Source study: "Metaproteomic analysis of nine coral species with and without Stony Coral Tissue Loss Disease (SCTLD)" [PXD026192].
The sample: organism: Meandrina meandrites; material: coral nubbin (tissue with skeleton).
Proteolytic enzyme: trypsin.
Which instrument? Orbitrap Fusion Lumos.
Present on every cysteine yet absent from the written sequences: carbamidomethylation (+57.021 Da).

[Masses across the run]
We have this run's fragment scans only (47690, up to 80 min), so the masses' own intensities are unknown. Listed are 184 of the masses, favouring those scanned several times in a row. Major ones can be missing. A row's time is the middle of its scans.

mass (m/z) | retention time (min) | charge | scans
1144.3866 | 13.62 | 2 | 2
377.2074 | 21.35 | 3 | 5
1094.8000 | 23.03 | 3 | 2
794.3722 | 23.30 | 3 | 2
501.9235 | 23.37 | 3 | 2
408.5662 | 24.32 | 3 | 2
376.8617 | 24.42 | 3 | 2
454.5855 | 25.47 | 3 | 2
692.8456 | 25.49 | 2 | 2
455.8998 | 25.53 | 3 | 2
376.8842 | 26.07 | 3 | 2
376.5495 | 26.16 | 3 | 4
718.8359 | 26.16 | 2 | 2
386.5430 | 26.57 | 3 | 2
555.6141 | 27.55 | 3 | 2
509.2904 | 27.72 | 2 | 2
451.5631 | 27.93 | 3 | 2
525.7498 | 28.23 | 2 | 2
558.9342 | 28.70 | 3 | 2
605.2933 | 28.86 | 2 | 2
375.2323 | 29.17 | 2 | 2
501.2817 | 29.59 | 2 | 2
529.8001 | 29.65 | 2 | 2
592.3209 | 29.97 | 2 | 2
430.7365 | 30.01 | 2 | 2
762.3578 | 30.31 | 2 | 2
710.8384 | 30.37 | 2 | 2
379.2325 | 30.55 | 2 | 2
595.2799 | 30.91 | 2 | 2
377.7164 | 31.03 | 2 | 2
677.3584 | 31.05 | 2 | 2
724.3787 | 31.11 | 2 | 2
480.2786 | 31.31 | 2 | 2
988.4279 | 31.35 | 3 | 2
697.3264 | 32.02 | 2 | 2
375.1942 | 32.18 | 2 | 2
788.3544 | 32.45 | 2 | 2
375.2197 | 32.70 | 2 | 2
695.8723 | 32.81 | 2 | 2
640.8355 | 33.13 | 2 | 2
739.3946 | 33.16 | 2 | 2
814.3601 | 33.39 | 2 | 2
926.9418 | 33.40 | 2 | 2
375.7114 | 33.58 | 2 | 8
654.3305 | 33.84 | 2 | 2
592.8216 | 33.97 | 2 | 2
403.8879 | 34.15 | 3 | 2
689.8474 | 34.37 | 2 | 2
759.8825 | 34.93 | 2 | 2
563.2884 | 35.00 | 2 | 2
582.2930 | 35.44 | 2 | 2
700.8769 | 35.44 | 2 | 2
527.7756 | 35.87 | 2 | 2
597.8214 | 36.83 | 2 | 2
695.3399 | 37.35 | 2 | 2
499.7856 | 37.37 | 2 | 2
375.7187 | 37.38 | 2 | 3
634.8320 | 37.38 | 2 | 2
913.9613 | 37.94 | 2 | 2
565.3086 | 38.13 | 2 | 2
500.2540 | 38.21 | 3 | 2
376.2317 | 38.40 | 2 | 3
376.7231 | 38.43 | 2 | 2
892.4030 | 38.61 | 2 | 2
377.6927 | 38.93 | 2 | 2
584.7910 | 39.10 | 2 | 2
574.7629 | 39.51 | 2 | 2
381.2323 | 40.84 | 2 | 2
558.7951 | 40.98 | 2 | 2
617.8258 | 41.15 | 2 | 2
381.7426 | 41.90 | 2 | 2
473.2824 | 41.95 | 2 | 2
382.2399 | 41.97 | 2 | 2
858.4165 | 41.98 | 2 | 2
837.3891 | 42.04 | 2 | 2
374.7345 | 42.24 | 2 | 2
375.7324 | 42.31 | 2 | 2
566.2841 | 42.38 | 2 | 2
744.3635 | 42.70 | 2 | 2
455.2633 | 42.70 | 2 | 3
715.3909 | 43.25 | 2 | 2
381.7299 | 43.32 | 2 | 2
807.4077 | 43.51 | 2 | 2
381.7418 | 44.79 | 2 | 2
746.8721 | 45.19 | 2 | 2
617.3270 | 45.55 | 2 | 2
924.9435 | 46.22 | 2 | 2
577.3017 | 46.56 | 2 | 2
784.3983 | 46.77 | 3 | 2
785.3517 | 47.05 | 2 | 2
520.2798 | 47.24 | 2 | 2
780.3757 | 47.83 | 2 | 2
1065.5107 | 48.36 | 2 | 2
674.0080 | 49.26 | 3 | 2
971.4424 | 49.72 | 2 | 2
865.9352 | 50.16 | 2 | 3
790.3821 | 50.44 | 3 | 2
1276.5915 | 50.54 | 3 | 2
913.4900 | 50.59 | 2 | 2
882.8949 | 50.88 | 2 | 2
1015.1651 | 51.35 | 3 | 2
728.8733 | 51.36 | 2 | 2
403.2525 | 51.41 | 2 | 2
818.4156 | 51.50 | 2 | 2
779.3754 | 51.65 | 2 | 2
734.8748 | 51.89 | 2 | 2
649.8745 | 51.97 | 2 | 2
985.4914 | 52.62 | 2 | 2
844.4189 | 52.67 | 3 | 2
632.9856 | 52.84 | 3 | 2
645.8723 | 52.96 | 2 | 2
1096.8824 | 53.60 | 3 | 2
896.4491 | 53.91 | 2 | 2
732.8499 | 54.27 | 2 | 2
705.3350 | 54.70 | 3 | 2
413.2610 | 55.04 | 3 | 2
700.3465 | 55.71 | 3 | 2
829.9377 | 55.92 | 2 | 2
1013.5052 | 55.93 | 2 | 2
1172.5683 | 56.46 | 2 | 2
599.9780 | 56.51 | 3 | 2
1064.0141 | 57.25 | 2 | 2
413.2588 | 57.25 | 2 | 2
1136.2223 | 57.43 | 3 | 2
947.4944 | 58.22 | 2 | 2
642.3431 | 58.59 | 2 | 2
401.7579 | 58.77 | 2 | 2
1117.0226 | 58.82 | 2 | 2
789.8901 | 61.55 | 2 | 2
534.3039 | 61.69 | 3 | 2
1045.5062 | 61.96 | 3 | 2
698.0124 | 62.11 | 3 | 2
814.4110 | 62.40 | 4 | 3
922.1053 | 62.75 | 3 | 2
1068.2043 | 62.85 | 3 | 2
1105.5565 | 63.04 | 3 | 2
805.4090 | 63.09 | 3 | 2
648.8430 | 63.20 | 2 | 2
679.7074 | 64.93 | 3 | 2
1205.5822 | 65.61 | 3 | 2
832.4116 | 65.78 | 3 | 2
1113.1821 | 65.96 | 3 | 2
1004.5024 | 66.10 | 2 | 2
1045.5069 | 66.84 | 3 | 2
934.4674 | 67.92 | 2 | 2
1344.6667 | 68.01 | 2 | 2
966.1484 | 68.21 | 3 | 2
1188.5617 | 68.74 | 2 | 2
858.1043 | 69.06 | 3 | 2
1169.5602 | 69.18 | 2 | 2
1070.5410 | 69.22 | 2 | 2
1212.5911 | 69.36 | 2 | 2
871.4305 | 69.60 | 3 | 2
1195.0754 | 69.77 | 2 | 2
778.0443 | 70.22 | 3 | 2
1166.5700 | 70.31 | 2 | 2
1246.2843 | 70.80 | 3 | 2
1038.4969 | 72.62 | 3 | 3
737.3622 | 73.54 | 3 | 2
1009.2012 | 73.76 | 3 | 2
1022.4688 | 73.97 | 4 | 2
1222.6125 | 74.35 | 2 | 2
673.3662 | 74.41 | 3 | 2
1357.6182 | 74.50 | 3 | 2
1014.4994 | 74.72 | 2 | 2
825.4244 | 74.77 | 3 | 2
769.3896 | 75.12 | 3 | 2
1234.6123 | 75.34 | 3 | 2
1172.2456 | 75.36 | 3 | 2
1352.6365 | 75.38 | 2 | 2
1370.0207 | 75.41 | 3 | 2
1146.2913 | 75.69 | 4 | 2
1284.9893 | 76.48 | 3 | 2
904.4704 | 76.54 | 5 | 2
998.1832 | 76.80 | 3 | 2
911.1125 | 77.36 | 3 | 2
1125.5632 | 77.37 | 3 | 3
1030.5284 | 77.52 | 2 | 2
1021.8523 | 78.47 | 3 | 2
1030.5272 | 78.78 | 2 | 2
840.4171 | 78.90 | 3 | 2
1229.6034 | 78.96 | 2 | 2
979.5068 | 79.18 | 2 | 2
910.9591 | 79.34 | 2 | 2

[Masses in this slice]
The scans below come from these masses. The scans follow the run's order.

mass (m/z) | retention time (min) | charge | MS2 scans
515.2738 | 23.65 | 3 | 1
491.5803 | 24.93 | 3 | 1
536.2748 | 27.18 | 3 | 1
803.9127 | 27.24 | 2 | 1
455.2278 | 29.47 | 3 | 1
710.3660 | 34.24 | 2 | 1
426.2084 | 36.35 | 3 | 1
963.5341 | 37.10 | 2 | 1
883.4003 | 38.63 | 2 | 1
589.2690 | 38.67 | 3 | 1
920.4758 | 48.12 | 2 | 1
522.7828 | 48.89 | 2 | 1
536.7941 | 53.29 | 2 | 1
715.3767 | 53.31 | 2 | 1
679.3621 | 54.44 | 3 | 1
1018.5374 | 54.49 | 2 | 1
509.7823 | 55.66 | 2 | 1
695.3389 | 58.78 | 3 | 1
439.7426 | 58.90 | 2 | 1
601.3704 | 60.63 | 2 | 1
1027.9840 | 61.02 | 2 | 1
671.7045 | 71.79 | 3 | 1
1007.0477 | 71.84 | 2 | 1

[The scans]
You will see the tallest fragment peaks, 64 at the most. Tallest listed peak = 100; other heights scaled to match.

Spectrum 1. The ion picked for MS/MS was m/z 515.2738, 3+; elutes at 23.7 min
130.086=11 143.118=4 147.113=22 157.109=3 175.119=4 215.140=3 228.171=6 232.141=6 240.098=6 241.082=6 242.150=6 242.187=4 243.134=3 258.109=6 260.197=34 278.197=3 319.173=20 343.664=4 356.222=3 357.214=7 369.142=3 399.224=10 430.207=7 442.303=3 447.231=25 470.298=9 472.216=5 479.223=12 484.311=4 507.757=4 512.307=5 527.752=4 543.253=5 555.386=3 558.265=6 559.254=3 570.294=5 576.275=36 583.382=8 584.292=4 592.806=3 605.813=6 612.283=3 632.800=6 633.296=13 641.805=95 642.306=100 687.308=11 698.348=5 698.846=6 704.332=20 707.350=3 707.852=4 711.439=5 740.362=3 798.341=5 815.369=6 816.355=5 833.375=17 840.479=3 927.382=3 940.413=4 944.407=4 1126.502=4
Rank 1: none found

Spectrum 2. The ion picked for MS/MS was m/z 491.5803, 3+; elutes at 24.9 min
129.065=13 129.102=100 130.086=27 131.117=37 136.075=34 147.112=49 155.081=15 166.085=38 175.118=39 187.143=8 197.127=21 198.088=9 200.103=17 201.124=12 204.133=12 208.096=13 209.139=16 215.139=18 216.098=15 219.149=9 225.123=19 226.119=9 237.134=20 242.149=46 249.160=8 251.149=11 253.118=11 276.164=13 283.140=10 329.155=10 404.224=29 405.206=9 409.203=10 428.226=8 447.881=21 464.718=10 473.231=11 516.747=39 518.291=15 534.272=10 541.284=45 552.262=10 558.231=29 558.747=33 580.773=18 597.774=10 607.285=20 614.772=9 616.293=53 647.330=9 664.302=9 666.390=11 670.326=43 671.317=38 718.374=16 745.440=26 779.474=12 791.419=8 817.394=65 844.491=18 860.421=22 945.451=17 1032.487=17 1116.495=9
Rank 1: LQAGASQFEHSAAR 99%
What each peak is:
y7: 817.394
y12^2: 616.293
b2: 242.149
y5: 541.284
y6: 670.326
y9^2: 516.747
y1: 175.118
y13-18^2: 671.317
y4: 404.224
y12-18^2: 607.285
b2-17: 225.123
y11^2: 580.773
y9: 1032.487
y8: 945.451
internal-AGA: 200.103
internal-GAS: 216.098
y8^2: 473.231
y8-17^2: 464.718
y7^2: 409.203
y10^2: 552.262
internal-GAS-18: 198.088

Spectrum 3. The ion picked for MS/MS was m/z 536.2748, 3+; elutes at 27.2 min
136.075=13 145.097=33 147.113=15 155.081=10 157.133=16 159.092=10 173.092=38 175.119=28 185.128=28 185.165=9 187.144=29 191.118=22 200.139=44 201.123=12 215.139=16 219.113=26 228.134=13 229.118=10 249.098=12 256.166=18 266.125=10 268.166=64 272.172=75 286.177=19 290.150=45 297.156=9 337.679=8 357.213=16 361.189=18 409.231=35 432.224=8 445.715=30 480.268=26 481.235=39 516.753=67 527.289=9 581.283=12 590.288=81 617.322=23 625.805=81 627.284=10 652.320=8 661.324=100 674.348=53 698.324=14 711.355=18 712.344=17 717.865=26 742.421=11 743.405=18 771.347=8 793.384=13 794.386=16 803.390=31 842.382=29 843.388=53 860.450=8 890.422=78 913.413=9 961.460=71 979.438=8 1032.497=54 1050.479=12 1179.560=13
Rank 1: ATIAAFAASEGHAHPR 99%
What each peak is:
y13^2: 661.324
y11^2: 590.288
y12^2: 625.805
y8: 890.422
y2: 272.172
y9: 961.460
y10^2: 516.753
b3-18: 268.166
y10: 1032.497
y6: 674.348
internal-AAF: 290.150
y9^2: 481.235
b2: 173.092
y3: 409.231
a2: 145.097
y7: 803.390
y8^2: 445.715
internal-TI-28: 187.144
y1: 175.119
internal-IA: 185.128
y14^2: 717.865
internal-AF: 219.113
y4: 480.268
y5: 617.322
internal-AF-28: 191.118
b3: 286.177
internal-IAA: 256.166
internal-AAFA: 361.189
internal-TI: 215.139
internal-IA-28: 157.133
b4: 357.213
y11: 1179.560
y11-18^2: 581.283
b2-18: 155.081
internal-GHA: 266.125
y13-18^2: 652.320
y6^2: 337.679

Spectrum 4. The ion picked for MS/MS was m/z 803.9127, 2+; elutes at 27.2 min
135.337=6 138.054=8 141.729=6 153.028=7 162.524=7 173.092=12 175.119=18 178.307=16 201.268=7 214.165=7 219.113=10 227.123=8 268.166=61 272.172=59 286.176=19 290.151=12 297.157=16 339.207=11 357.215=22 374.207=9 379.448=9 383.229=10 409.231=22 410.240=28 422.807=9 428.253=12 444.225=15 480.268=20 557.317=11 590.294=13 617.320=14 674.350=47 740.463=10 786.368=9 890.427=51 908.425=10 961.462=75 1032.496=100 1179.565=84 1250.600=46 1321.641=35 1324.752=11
Same neutral mass as scan 3, at another charge and at about the same time. The peaks in common include that scan's y3, y4, y5, y6, y8, y9, y10 and y11.
Rank 1: ATIAAFAASEGHAHPR 99%
What each peak is:
y10: 1032.496
y11: 1179.565
y9: 961.462
b3-18: 268.166
y2: 272.172
y8: 890.427
y6: 674.350
y12: 1250.600
y13: 1321.641
b5-18: 410.240
y3: 409.231
b4: 357.215
y4: 480.268
b3: 286.176
y1: 175.119
y5: 617.320
b5: 428.253
b2: 173.092
internal-AAF: 290.151
b4-18: 339.207
internal-AF: 219.113
y7-17: 786.368

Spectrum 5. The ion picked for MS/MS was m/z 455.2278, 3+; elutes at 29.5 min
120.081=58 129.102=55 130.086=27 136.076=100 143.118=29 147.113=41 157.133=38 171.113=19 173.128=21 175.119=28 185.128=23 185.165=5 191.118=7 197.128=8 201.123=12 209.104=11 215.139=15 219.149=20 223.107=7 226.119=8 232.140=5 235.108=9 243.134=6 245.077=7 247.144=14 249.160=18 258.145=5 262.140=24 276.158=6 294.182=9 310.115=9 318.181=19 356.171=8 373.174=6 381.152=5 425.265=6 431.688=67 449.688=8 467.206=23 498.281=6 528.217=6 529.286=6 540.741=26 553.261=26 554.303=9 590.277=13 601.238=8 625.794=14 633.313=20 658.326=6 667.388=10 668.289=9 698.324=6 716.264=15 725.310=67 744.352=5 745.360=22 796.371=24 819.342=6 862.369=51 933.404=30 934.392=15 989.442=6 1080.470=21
Rank 1: IAVFAHGDYQDK 99%
What each peak is:
Y immonium: 136.076
y7^2: 431.688
y6: 725.310
F immonium: 120.081
y1-18: 129.102
y7: 862.369
y1: 147.113
a2: 157.133
y8: 933.404
internal-AV-28: 143.118
y1-17: 130.086
y9^2: 540.741
y4: 553.261
y2: 262.140
b2: 185.128
y8^2: 467.206
y9: 1080.470
internal-VF-28: 219.149
internal-AVF: 318.181
internal-AV: 171.113
internal-VF: 247.144
y11^2: 625.794
y10^2: 590.277
internal-AH: 209.104
internal-HGD: 310.115
y5: 668.289
internal-FAH: 356.171
y3-17: 373.174
internal-AHGD: 381.152

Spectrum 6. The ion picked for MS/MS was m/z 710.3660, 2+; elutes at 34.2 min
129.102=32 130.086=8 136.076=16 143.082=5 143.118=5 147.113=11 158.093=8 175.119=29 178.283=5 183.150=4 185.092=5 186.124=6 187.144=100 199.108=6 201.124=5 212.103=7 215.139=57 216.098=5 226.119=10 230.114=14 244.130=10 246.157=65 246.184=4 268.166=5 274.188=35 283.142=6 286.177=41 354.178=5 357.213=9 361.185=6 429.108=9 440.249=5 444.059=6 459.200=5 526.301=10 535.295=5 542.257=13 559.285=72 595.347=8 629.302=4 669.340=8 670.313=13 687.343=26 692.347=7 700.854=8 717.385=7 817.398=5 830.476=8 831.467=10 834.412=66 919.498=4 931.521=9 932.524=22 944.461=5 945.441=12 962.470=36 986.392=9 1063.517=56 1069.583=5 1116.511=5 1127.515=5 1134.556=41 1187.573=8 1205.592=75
Rank 1: TIAATQFQPTDAR 99%
What each peak is:
a2: 187.144
y11: 1205.592
y5: 559.285
y7: 834.412
y2: 246.157
b2: 215.139
y9: 1063.517
y10: 1134.556
b3: 286.177
y8: 962.470
y1: 175.119
y6: 687.343
internal-TQ: 230.114
y6-17: 670.313
y5-17: 542.257
y8-17: 945.441
internal-QP: 226.119
internal-AAT: 244.130
b4: 357.213
y6-18: 669.340
y1-17: 158.093
y11-18: 1187.573
internal-TQ-18: 212.103
y3: 361.185
internal-PT: 199.108
b3-18: 268.166
b5-18: 440.249
internal-AA: 143.082
y8-18: 944.461

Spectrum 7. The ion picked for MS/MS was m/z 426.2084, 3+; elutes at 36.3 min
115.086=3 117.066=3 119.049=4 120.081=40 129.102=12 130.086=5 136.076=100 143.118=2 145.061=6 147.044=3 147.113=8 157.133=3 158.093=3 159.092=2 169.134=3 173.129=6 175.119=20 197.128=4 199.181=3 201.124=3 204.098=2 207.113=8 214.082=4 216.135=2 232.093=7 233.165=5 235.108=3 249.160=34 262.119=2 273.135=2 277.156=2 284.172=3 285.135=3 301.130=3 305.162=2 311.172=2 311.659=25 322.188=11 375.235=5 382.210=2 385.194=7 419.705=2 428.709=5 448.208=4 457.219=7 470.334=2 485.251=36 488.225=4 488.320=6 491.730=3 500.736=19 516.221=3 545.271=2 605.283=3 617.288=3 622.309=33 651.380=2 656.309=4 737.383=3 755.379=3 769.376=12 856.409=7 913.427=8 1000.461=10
Rank 1: YISGSFHYFR 99%
What each peak is:
Y immonium: 136.076
F immonium: 120.081
y3: 485.251
a2: 249.160
y4: 622.309
y4^2: 311.659
y1: 175.119
y8^2: 500.736
y5: 769.376
y2: 322.188
y8: 1000.461
y7: 913.427
internal-SF-28: 207.113
y7^2: 457.219
y5^2: 385.194
internal-SGS: 232.093
y6: 856.409
internal-IS-28: 173.129
internal-SG: 145.061
y6^2: 428.709
internal-SGS-18: 214.082
internal-IS: 201.124
internal-FH: 285.135
internal-HY: 301.130
y8-18^2: 491.730
internal-SG-28: 117.066
internal-SF: 235.108
y4-17: 605.283
y1-17: 158.093
internal-HY-28: 273.135
b2: 277.156
y2-17: 305.162
y6-18^2: 419.705

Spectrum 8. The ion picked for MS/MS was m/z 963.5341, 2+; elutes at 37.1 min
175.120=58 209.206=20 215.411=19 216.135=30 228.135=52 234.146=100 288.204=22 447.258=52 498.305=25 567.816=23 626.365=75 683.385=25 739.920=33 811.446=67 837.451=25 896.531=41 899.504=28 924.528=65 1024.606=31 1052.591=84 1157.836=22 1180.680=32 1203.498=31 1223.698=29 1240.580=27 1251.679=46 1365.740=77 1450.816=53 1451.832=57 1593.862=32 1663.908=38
Rank 1: IRDLQGQLQQANVNISK selected as M+1 99%
What each peak is:
y2: 234.146
b9: 1052.591
b12: 1365.740
b5: 626.365
b7: 811.446
b8: 924.528
internal-NI: 228.135
b11: 1251.679
a8: 896.531
y2-18: 216.135
a11: 1223.698
b4: 498.305
b6: 683.385

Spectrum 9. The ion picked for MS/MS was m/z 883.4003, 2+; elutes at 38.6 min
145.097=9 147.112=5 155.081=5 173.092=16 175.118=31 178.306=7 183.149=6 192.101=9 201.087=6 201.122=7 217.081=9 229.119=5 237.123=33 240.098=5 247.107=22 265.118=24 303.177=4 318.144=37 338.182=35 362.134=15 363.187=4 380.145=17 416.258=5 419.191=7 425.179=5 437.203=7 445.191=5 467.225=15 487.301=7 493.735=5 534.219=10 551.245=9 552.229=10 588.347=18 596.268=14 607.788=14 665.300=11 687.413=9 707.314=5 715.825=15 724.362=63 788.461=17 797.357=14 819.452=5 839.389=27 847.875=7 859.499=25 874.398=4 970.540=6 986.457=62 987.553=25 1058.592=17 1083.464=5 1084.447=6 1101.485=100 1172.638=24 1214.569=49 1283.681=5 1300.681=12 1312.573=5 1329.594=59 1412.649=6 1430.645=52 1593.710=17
Rank 1: ATYTDIDFDKEEYR 99%
What each peak is:
y8: 1101.485
y5: 724.362
y7: 986.457
y10: 1329.594
y11: 1430.645
y9: 1214.569
b3-18: 318.144
y2: 338.182
internal-TY-28: 237.123
y1: 175.118
y6: 839.389
internal-TY: 265.118
internal-TY-18: 247.107
internal-YTD: 380.145
y12: 1593.710
b2: 173.092
internal-YTD-18: 362.134
y11^2: 715.825
y3: 467.225
y4: 596.268
y12^2: 797.357
y9^2: 607.788
y10^2: 665.300
b5: 552.229
b5-18: 534.219
y8^2: 551.245
a2: 145.097
internal-TD: 217.081
b4: 437.203
b4-18: 419.191
y13^2: 847.875
internal-DI-28: 201.122
y8-18: 1083.464
internal-DI: 229.119
internal-TDID: 445.191
y11-17^2: 707.314
y10-17: 1312.573
y7^2: 493.735
b2-18: 155.081
precursor-18^2: 874.398

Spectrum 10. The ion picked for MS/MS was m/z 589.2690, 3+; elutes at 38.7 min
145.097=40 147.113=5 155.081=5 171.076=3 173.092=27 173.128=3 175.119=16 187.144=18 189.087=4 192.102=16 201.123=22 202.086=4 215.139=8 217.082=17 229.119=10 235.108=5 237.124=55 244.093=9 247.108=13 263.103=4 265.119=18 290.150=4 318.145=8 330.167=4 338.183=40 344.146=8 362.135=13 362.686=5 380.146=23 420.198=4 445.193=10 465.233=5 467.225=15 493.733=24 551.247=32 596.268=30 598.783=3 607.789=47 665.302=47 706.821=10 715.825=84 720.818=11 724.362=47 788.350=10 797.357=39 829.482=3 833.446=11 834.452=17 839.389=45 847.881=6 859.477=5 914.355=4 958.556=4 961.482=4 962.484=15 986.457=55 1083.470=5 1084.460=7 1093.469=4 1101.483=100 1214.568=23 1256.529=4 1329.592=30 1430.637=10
Same neutral mass as scan 9, at another charge and at about the same time. Recurring here: that scan's y8^2, y9, y9^2, y10, y11, y11^2, y12^2 and y13^2.
Rank 1: ATYTDIDFDKEEYR 99%
What each peak is:
y8: 1101.483
y11^2: 715.825
internal-TY-28: 237.124
y7: 986.457
y5: 724.362
y9^2: 607.789
y6: 839.389
a2: 145.097
y2: 338.183
y12^2: 797.357
y8^2: 551.247
y4: 596.268
y10: 1329.592
b2: 173.092
y7^2: 493.733
y9: 1214.568
internal-YTD: 380.146
internal-DI-28: 201.123
internal-TY: 265.119
internal-TD: 217.082
y1: 175.119
y3: 467.225
internal-TY-18: 247.108
internal-YTD-18: 362.135
internal-TDID: 445.193
internal-DI: 229.119
y11: 1430.637
y11-18^2: 706.821
y12-18^2: 788.350
internal-DID: 344.146
b3-18: 318.145
y8-17: 1084.460
y13^2: 847.881
y8-18: 1083.470
internal-DF-28: 235.108
b2-18: 155.081
y5^2: 362.686
internal-TD-28: 189.087
y6^2: 420.198
internal-DF: 263.103
internal-TDI: 330.167
y9-18^2: 598.783

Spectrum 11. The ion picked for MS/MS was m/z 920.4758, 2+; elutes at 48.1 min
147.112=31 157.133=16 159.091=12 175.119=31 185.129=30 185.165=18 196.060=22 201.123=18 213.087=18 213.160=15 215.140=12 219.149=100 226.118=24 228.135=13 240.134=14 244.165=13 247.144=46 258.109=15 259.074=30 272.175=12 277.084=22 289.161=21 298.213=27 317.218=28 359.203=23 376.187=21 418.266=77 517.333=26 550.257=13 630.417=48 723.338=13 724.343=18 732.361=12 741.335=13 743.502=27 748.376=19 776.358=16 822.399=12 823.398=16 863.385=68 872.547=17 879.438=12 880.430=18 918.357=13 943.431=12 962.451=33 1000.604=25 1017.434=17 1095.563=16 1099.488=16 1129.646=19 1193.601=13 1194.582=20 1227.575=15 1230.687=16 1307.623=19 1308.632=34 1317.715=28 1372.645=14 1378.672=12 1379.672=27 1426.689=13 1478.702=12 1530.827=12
Rank 1: FVEM(+15.99)STEQEILVTGIK 99%
What each peak is:
a2: 219.149
y4: 418.266
y6: 630.417
b2: 247.144
y1: 147.112
y12: 1317.715
y3: 317.218
y7: 743.502
y5: 517.333
y9: 1000.604
b3: 376.187
y10: 1129.646
y8: 872.547
y11: 1230.687

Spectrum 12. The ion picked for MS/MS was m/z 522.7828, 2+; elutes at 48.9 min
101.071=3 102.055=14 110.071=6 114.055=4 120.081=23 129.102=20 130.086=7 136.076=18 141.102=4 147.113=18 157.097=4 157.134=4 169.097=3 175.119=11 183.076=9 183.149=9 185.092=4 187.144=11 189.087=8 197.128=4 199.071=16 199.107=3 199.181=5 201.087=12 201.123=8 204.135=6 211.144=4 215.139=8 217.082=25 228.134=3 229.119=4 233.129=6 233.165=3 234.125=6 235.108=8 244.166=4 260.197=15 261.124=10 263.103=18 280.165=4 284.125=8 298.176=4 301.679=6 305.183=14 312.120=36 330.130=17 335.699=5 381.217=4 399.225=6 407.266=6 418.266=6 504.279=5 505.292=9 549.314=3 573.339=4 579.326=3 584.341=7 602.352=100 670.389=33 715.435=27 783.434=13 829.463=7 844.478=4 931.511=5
Rank 1: (+42.01)-ASELPSLTGK 99%
What each peak is:
y6: 602.352
b3-18: 312.120
y7: 715.435
internal-SE: 217.082
y1-18: 129.102
y1: 147.113
b3: 330.130
internal-SE-18: 199.071
E immonium: 102.055
y3: 305.183
b2: 201.087
internal-LT-28: 187.144
internal-LP-28: 183.149
b2-18: 183.076
internal-SE-28: 189.087
internal-SL: 201.123
internal-LT: 215.139
y1-17: 130.086
y6-18: 584.341
y4: 418.266
y2: 204.135
internal-PSLT: 399.225
y6^2: 301.679
y9: 931.511
internal-LP: 211.144
y8: 844.478
b1: 114.055
internal-LT-18: 197.128
internal-LPS-18: 280.165
internal-LPS: 298.176
internal-PS-28: 157.097
internal-PS: 185.092

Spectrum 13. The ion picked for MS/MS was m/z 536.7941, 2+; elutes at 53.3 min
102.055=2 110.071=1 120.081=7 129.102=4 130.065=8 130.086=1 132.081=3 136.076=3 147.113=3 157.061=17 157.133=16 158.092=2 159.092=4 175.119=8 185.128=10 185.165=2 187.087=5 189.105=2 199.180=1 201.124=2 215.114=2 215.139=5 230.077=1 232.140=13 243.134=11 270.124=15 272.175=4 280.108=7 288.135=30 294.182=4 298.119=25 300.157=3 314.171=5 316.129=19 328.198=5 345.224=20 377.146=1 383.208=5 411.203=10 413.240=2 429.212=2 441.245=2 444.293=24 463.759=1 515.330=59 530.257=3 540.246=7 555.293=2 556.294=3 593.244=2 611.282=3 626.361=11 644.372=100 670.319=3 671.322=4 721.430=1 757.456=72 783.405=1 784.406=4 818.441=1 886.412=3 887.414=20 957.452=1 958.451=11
Rank 1: EWIEAVLGR 99%
What each peak is:
y6: 644.372
y7: 757.456
y5: 515.330
a2: 288.135
b2-18: 298.119
y4: 444.293
y3: 345.224
b2: 316.129
y2: 232.140
internal-IE: 243.134
y6-18: 626.361
b3-18: 411.203
y1: 175.119
b4-18: 540.246
internal-IE-28: 215.139
y3-17: 328.198
internal-IEA: 314.171
W immonium: 159.092
internal-EAV: 300.157
b5-18: 611.282
a1: 102.055
internal-IEAV: 413.240
b3: 429.212
y2-17: 215.114
y1-17: 158.092
y8-17^2: 463.759

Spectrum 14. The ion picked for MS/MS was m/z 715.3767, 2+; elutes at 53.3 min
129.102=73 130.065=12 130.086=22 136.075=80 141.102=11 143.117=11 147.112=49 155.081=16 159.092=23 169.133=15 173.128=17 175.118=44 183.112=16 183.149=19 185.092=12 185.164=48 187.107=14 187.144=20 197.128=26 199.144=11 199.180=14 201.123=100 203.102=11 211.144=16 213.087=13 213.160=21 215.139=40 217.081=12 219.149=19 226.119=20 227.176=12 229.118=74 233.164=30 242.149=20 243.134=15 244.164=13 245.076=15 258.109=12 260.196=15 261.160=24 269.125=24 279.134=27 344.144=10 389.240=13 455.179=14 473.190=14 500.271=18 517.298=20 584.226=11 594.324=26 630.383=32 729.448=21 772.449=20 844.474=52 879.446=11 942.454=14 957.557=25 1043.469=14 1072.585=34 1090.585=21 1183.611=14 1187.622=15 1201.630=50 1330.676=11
Rank 1: no reliable match

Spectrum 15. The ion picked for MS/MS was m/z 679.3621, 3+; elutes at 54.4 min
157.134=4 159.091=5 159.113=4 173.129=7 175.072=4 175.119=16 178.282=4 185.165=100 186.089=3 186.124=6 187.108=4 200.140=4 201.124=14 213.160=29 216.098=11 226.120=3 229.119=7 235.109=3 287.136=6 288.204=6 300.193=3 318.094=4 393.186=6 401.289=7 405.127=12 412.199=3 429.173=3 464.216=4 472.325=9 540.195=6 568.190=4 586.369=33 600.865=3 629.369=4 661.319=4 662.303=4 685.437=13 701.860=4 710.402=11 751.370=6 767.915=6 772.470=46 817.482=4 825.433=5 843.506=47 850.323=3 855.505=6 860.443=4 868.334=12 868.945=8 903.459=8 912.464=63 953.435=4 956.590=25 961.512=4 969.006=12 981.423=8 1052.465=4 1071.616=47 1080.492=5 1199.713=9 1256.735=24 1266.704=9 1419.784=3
Rank 1: VLSSDDYGKDLASVNALLR 99%
What each peak is:
a2: 185.165
y17^2: 912.464
y10: 1071.616
y8: 843.506
y7: 772.470
y5: 586.369
b2: 213.160
y9: 956.590
y12: 1256.735
y1: 175.119
internal-LS: 201.124
y6: 685.437
internal-SSDD: 405.127
y18^2: 969.006
y13^2: 710.402
y4: 472.325
y11: 1199.713
y17-18^2: 903.459
y16^2: 868.945
internal-LS-28: 173.129
internal-DL: 229.119
y3: 401.289
y2: 288.204
y14^2: 767.915
internal-GK: 186.124
y15^2: 825.433
b10: 1080.492
internal-SDD: 318.094
internal-DYGK: 464.216
internal-SV-28: 159.113
internal-SS: 175.072
internal-SV: 187.108
b3: 300.193
internal-NA: 186.089

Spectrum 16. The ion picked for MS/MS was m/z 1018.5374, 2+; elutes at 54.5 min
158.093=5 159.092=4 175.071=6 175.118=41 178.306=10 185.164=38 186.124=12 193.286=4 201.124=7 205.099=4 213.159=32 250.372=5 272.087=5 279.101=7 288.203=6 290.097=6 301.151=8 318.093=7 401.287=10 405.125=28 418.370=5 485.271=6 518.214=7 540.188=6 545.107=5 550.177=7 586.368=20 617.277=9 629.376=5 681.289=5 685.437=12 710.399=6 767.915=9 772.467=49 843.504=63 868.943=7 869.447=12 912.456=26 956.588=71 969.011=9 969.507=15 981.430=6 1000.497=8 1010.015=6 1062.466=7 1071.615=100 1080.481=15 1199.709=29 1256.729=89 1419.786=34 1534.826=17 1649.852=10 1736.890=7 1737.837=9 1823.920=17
Same neutral mass as scan 15, in a different charge state and at about the same time. The peaks in common include that scan's y10, y11, y12, y13^2, y14^2, y16^2, y17^2 and y18^2.
Rank 1: VLSSDDYGKDLASVNALLR 99%
What each peak is:
y10: 1071.615
y12: 1256.729
y9: 956.588
y8: 843.504
y7: 772.467
y1: 175.118
a2: 185.164
y13: 1419.786
b2: 213.159
y11: 1199.709
internal-SSDD: 405.125
y17^2: 912.456
y5: 586.368
y14: 1534.826
y17: 1823.920
b10: 1080.481
y18^2 13C: 969.507
y16^2 13C: 869.447
internal-GK: 186.124
y6: 685.437
y3: 401.287
y15: 1649.852
b6: 617.277
y18^2: 969.011
y14^2: 767.915
internal-GKD: 301.151
internal-LS: 201.124
y16^2: 868.943
b10-18: 1062.466
y16: 1736.890
internal-SDD: 318.093
y13^2: 710.399
precursor-17^2: 1010.015
internal-SSD: 290.097
y2: 288.203
internal-SS: 175.071
internal-SSD-18: 272.087
y1-17: 158.093

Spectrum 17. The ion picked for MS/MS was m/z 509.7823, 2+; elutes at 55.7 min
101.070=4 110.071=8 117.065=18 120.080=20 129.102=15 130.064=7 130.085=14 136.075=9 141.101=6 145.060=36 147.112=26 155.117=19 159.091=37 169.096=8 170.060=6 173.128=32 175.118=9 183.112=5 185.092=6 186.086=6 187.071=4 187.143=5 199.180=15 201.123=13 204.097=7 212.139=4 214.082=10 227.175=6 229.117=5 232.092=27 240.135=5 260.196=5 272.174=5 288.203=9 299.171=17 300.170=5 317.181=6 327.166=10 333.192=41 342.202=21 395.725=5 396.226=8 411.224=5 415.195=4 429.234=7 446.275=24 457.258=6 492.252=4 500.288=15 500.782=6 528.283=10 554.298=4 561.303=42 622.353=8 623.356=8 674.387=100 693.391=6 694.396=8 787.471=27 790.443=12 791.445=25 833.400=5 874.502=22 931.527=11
Rank 1: SGTVLDLWK 98%
What each peak is:
y5: 674.387
y4: 561.303
y2: 333.192
W immonium: 159.091
b2: 145.060
internal-TV-28: 173.128
y1: 147.112
y3: 446.275
y7: 874.502
internal-LDL: 342.202
a2: 117.065
y1-18: 129.102
y1-17: 130.085
internal-TV: 201.123
y8: 931.527
b4-18: 327.166
internal-LDLW: 528.283
internal-TVLD: 429.234
y8-18^2: 457.258
internal-TV-18: 183.112
internal-LW: 300.170
internal-LD: 229.117
internal-LW-28: 272.174
internal-DLW: 415.195

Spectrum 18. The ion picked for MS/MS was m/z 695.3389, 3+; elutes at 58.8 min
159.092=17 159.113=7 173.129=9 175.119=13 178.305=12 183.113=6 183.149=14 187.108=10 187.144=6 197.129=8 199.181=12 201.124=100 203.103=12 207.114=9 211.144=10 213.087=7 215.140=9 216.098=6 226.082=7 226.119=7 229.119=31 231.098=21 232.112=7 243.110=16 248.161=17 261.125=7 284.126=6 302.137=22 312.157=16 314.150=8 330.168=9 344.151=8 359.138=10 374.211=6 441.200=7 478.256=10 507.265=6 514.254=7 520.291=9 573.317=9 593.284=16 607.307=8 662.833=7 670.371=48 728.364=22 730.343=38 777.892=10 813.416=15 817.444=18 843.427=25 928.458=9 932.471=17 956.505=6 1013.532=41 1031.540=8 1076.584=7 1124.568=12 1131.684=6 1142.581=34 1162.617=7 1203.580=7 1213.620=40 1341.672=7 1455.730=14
Rank 1: DLTEAVNQAEGIIHDTETK 90%
What each peak is:
a2: 201.124
y9: 1013.532
y11: 1213.620
y6: 730.343
y10: 1142.581
b2: 229.119
y7: 843.427
y13^2: 728.364
internal-TEA: 302.137
internal-TE: 231.098
y2: 248.161
internal-NQ: 243.110
y5: 593.284
b3-18: 312.157
y15^2: 813.416
y13: 1455.730
internal-TE-28: 203.103
y10-18: 1124.568
y14^2: 777.892
y4: 478.256
b3: 330.168
internal-LT: 215.140
y17^2: 928.458
y11^2: 607.307
internal-LT-18: 197.129
internal-NQA: 314.150
b4-18: 441.200
internal-TE-18: 213.087
y12: 1341.672
y12-17^2: 662.833
internal-LT-28: 187.144
y9^2: 507.265
internal-TEA-18: 284.126
y8: 956.505

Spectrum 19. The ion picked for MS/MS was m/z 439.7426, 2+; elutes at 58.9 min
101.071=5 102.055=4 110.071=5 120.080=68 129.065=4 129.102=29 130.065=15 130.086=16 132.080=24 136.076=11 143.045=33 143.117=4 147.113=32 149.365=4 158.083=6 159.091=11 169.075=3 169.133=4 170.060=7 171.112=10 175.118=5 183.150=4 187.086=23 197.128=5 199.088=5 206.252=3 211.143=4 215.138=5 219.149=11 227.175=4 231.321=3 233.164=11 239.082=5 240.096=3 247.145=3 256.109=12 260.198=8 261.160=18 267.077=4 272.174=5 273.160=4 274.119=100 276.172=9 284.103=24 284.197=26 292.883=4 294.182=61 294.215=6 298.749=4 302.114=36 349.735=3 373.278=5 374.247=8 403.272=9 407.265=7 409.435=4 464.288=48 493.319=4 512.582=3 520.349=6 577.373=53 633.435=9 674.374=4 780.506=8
Rank 1: DWIGIFK 85%
What each peak is:
a2: 274.119
F immonium: 120.080
y2: 294.182
y5: 577.373
y4: 464.288
b2: 302.114
y1: 147.113
y1-18: 129.102
internal-IGI: 284.197
b2-18: 284.103
internal-IF: 261.160
y1-17: 130.086
W immonium: 159.091
internal-IF-28: 233.164
internal-IG: 171.112
y2-18: 276.172
y3: 407.265
internal-IG-28: 143.117

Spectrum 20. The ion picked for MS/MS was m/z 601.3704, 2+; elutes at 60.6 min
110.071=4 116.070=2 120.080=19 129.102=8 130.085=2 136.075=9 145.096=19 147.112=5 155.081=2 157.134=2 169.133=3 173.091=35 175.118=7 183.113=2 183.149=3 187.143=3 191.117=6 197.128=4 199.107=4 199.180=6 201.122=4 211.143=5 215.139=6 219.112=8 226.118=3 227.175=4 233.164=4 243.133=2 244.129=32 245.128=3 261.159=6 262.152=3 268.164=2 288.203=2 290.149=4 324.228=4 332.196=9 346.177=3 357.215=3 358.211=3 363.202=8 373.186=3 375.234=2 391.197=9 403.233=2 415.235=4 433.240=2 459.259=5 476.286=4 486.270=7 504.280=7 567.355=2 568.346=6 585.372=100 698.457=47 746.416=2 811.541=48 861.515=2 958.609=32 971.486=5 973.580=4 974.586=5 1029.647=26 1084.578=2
Rank 1: TAAFLIPILSR 99%
What each peak is:
y5: 585.372
y7: 811.541
y6: 698.457
b2: 173.091
y8: 958.609
b3: 244.129
y9: 1029.647
F immonium: 120.080
a2: 145.096
b4: 391.197
internal-AFL: 332.196
internal-AF: 219.112
a4: 363.202
b5-18: 486.270
y1: 175.118
b5: 504.280
internal-LI-28: 199.180
internal-FL: 261.159
internal-AF-28: 191.117
y5-17: 568.346
internal-IP: 211.143
internal-LI: 227.175
internal-LIP: 324.228
a5: 476.286
internal-LS: 201.122
internal-AAF: 290.149
internal-FL-28: 233.164
b4-18: 373.186
internal-IP-28: 183.149
y3-17: 358.211
b3-18: 226.118
y2: 262.152
y3: 375.234
y5-18: 567.355
internal-AAFL: 403.233
internal-LS-18: 183.113
b2-18: 155.081

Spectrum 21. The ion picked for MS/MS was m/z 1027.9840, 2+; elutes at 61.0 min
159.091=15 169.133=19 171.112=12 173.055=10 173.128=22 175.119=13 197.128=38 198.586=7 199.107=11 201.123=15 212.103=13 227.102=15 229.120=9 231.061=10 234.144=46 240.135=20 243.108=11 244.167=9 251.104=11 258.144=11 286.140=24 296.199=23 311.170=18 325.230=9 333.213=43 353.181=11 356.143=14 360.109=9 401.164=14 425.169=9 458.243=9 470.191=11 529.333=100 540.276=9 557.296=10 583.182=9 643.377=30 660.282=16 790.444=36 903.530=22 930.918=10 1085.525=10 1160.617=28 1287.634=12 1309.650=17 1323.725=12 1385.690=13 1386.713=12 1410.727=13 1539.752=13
Rank 1: DGIDDESYEQIFNPVVSK 99%
What each peak is:
y5: 529.333
y2: 234.144
y3: 333.213
internal-PV: 197.128
y7: 790.444
y6: 643.377
y10: 1160.617
b3: 286.140
internal-PVV: 296.199
y8: 903.530
internal-PV-28: 169.133
internal-NPV: 311.170
internal-ID-28: 201.123
b4: 401.164
internal-NP: 212.103
y12: 1410.727
y13: 1539.752
internal-GI: 171.112
a3: 258.144
internal-SY: 251.104
internal-DD: 231.061
b2: 173.055
internal-ID: 229.120

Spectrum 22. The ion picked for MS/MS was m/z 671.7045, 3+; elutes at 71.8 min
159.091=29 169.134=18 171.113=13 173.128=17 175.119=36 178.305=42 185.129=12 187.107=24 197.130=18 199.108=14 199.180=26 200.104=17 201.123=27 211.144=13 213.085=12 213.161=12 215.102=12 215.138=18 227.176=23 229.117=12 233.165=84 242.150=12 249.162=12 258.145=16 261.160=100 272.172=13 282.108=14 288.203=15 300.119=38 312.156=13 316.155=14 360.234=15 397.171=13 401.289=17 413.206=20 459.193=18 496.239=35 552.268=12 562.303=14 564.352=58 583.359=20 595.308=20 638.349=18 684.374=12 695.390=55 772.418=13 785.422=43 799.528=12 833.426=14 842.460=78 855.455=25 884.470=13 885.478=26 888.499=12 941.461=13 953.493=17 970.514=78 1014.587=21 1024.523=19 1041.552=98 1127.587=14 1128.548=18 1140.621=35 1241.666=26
Rank 1: FLVPSDLTVAQFMYIIR 99%
What each peak is:
b2: 261.160
y8: 1041.552
a2: 233.165
y6: 842.460
y7: 970.514
y4: 564.352
y5: 695.390
internal-PSD: 300.119
y1: 175.119
y9: 1140.621
internal-TV: 201.123
y10: 1241.666
internal-II-28: 199.180
b8-18: 855.455
internal-II: 227.176
y8-17: 1024.523
internal-VP-28: 169.134
internal-VP: 197.130
internal-LT: 215.138
internal-TV-28: 173.128
y3: 401.289
y7-17: 953.493
internal-AQ: 200.104
y2: 288.203
internal-PSD-18: 282.108
y9-17^2: 562.303
internal-VA: 171.113
b7: 772.418
internal-LV: 213.161
internal-DL: 229.117

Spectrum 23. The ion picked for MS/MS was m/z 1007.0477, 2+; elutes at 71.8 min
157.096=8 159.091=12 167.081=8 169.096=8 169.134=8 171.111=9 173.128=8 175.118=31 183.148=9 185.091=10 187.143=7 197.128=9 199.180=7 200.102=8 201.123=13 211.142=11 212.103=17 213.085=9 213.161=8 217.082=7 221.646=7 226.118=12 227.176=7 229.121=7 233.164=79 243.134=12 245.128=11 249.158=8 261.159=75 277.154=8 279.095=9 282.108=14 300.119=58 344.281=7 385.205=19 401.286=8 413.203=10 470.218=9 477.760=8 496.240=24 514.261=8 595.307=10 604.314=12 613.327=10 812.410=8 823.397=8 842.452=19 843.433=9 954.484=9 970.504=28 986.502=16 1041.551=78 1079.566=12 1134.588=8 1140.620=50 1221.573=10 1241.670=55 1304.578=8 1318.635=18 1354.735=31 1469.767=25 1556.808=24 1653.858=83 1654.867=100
The same neutral mass as scan 22, in a different charge state and at about the same time. Shared peaks include that scan's b2, y1, y3, y6, y7, y8, y9 and y10.
Rank 1: FLVPSDLTVAQFMYIIR 99%
What each peak is:
y14 13C: 1654.867
y14: 1653.858
a2: 233.164
y8: 1041.551
b2: 261.159
internal-PSD: 300.119
y10: 1241.670
y9: 1140.620
y1: 175.118
y11: 1354.735
y7: 970.504
y12: 1469.767
y13: 1556.808
y6: 842.452
internal-PSD-18: 282.108
internal-TV: 201.123
internal-PS: 185.091
internal-PSDL: 413.203
internal-VP: 197.128
internal-VA: 171.111
internal-TV-28: 173.128
internal-YI-28: 249.158
internal-PS-28: 157.096
internal-VP-28: 169.134
y3: 401.286
internal-PS-18: 167.081
internal-YI: 277.154
internal-AQ: 200.102
internal-II: 227.176
internal-II-28: 199.180

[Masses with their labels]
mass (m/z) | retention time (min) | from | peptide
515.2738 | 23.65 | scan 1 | unknown
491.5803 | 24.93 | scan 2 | LQAGASQFEHSAAR
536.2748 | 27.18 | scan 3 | ATIAAFAASEGHAHPR
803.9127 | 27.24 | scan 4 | ATIAAFAASEGHAHPR
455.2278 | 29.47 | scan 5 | IAVFAHGDYQDK
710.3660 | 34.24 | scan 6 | TIAATQFQPTDAR
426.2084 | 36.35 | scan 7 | YISGSFHYFR
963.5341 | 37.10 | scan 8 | IRDLQGQLQQANVNISK selected as M+1
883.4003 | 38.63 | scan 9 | ATYTDIDFDKEEYR
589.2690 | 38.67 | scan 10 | ATYTDIDFDKEEYR
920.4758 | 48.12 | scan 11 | FVEM(+15.99)STEQEILVTGIK
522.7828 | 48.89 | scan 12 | (+42.01)-ASELPSLTGK
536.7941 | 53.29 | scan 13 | EWIEAVLGR
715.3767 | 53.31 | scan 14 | unknown
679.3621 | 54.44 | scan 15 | VLSSDDYGKDLASVNALLR
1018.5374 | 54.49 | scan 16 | VLSSDDYGKDLASVNALLR
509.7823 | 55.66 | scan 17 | SGTVLDLWK
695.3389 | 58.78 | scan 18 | DLTEAVNQAEGIIHDTETK
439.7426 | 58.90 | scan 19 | DWIGIFK
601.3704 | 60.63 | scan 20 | TAAFLIPILSR
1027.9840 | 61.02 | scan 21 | DGIDDESYEQIFNPVVSK
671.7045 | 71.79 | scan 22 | FLVPSDLTVAQFMYIIR
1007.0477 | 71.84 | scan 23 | FLVPSDLTVAQFMYIIR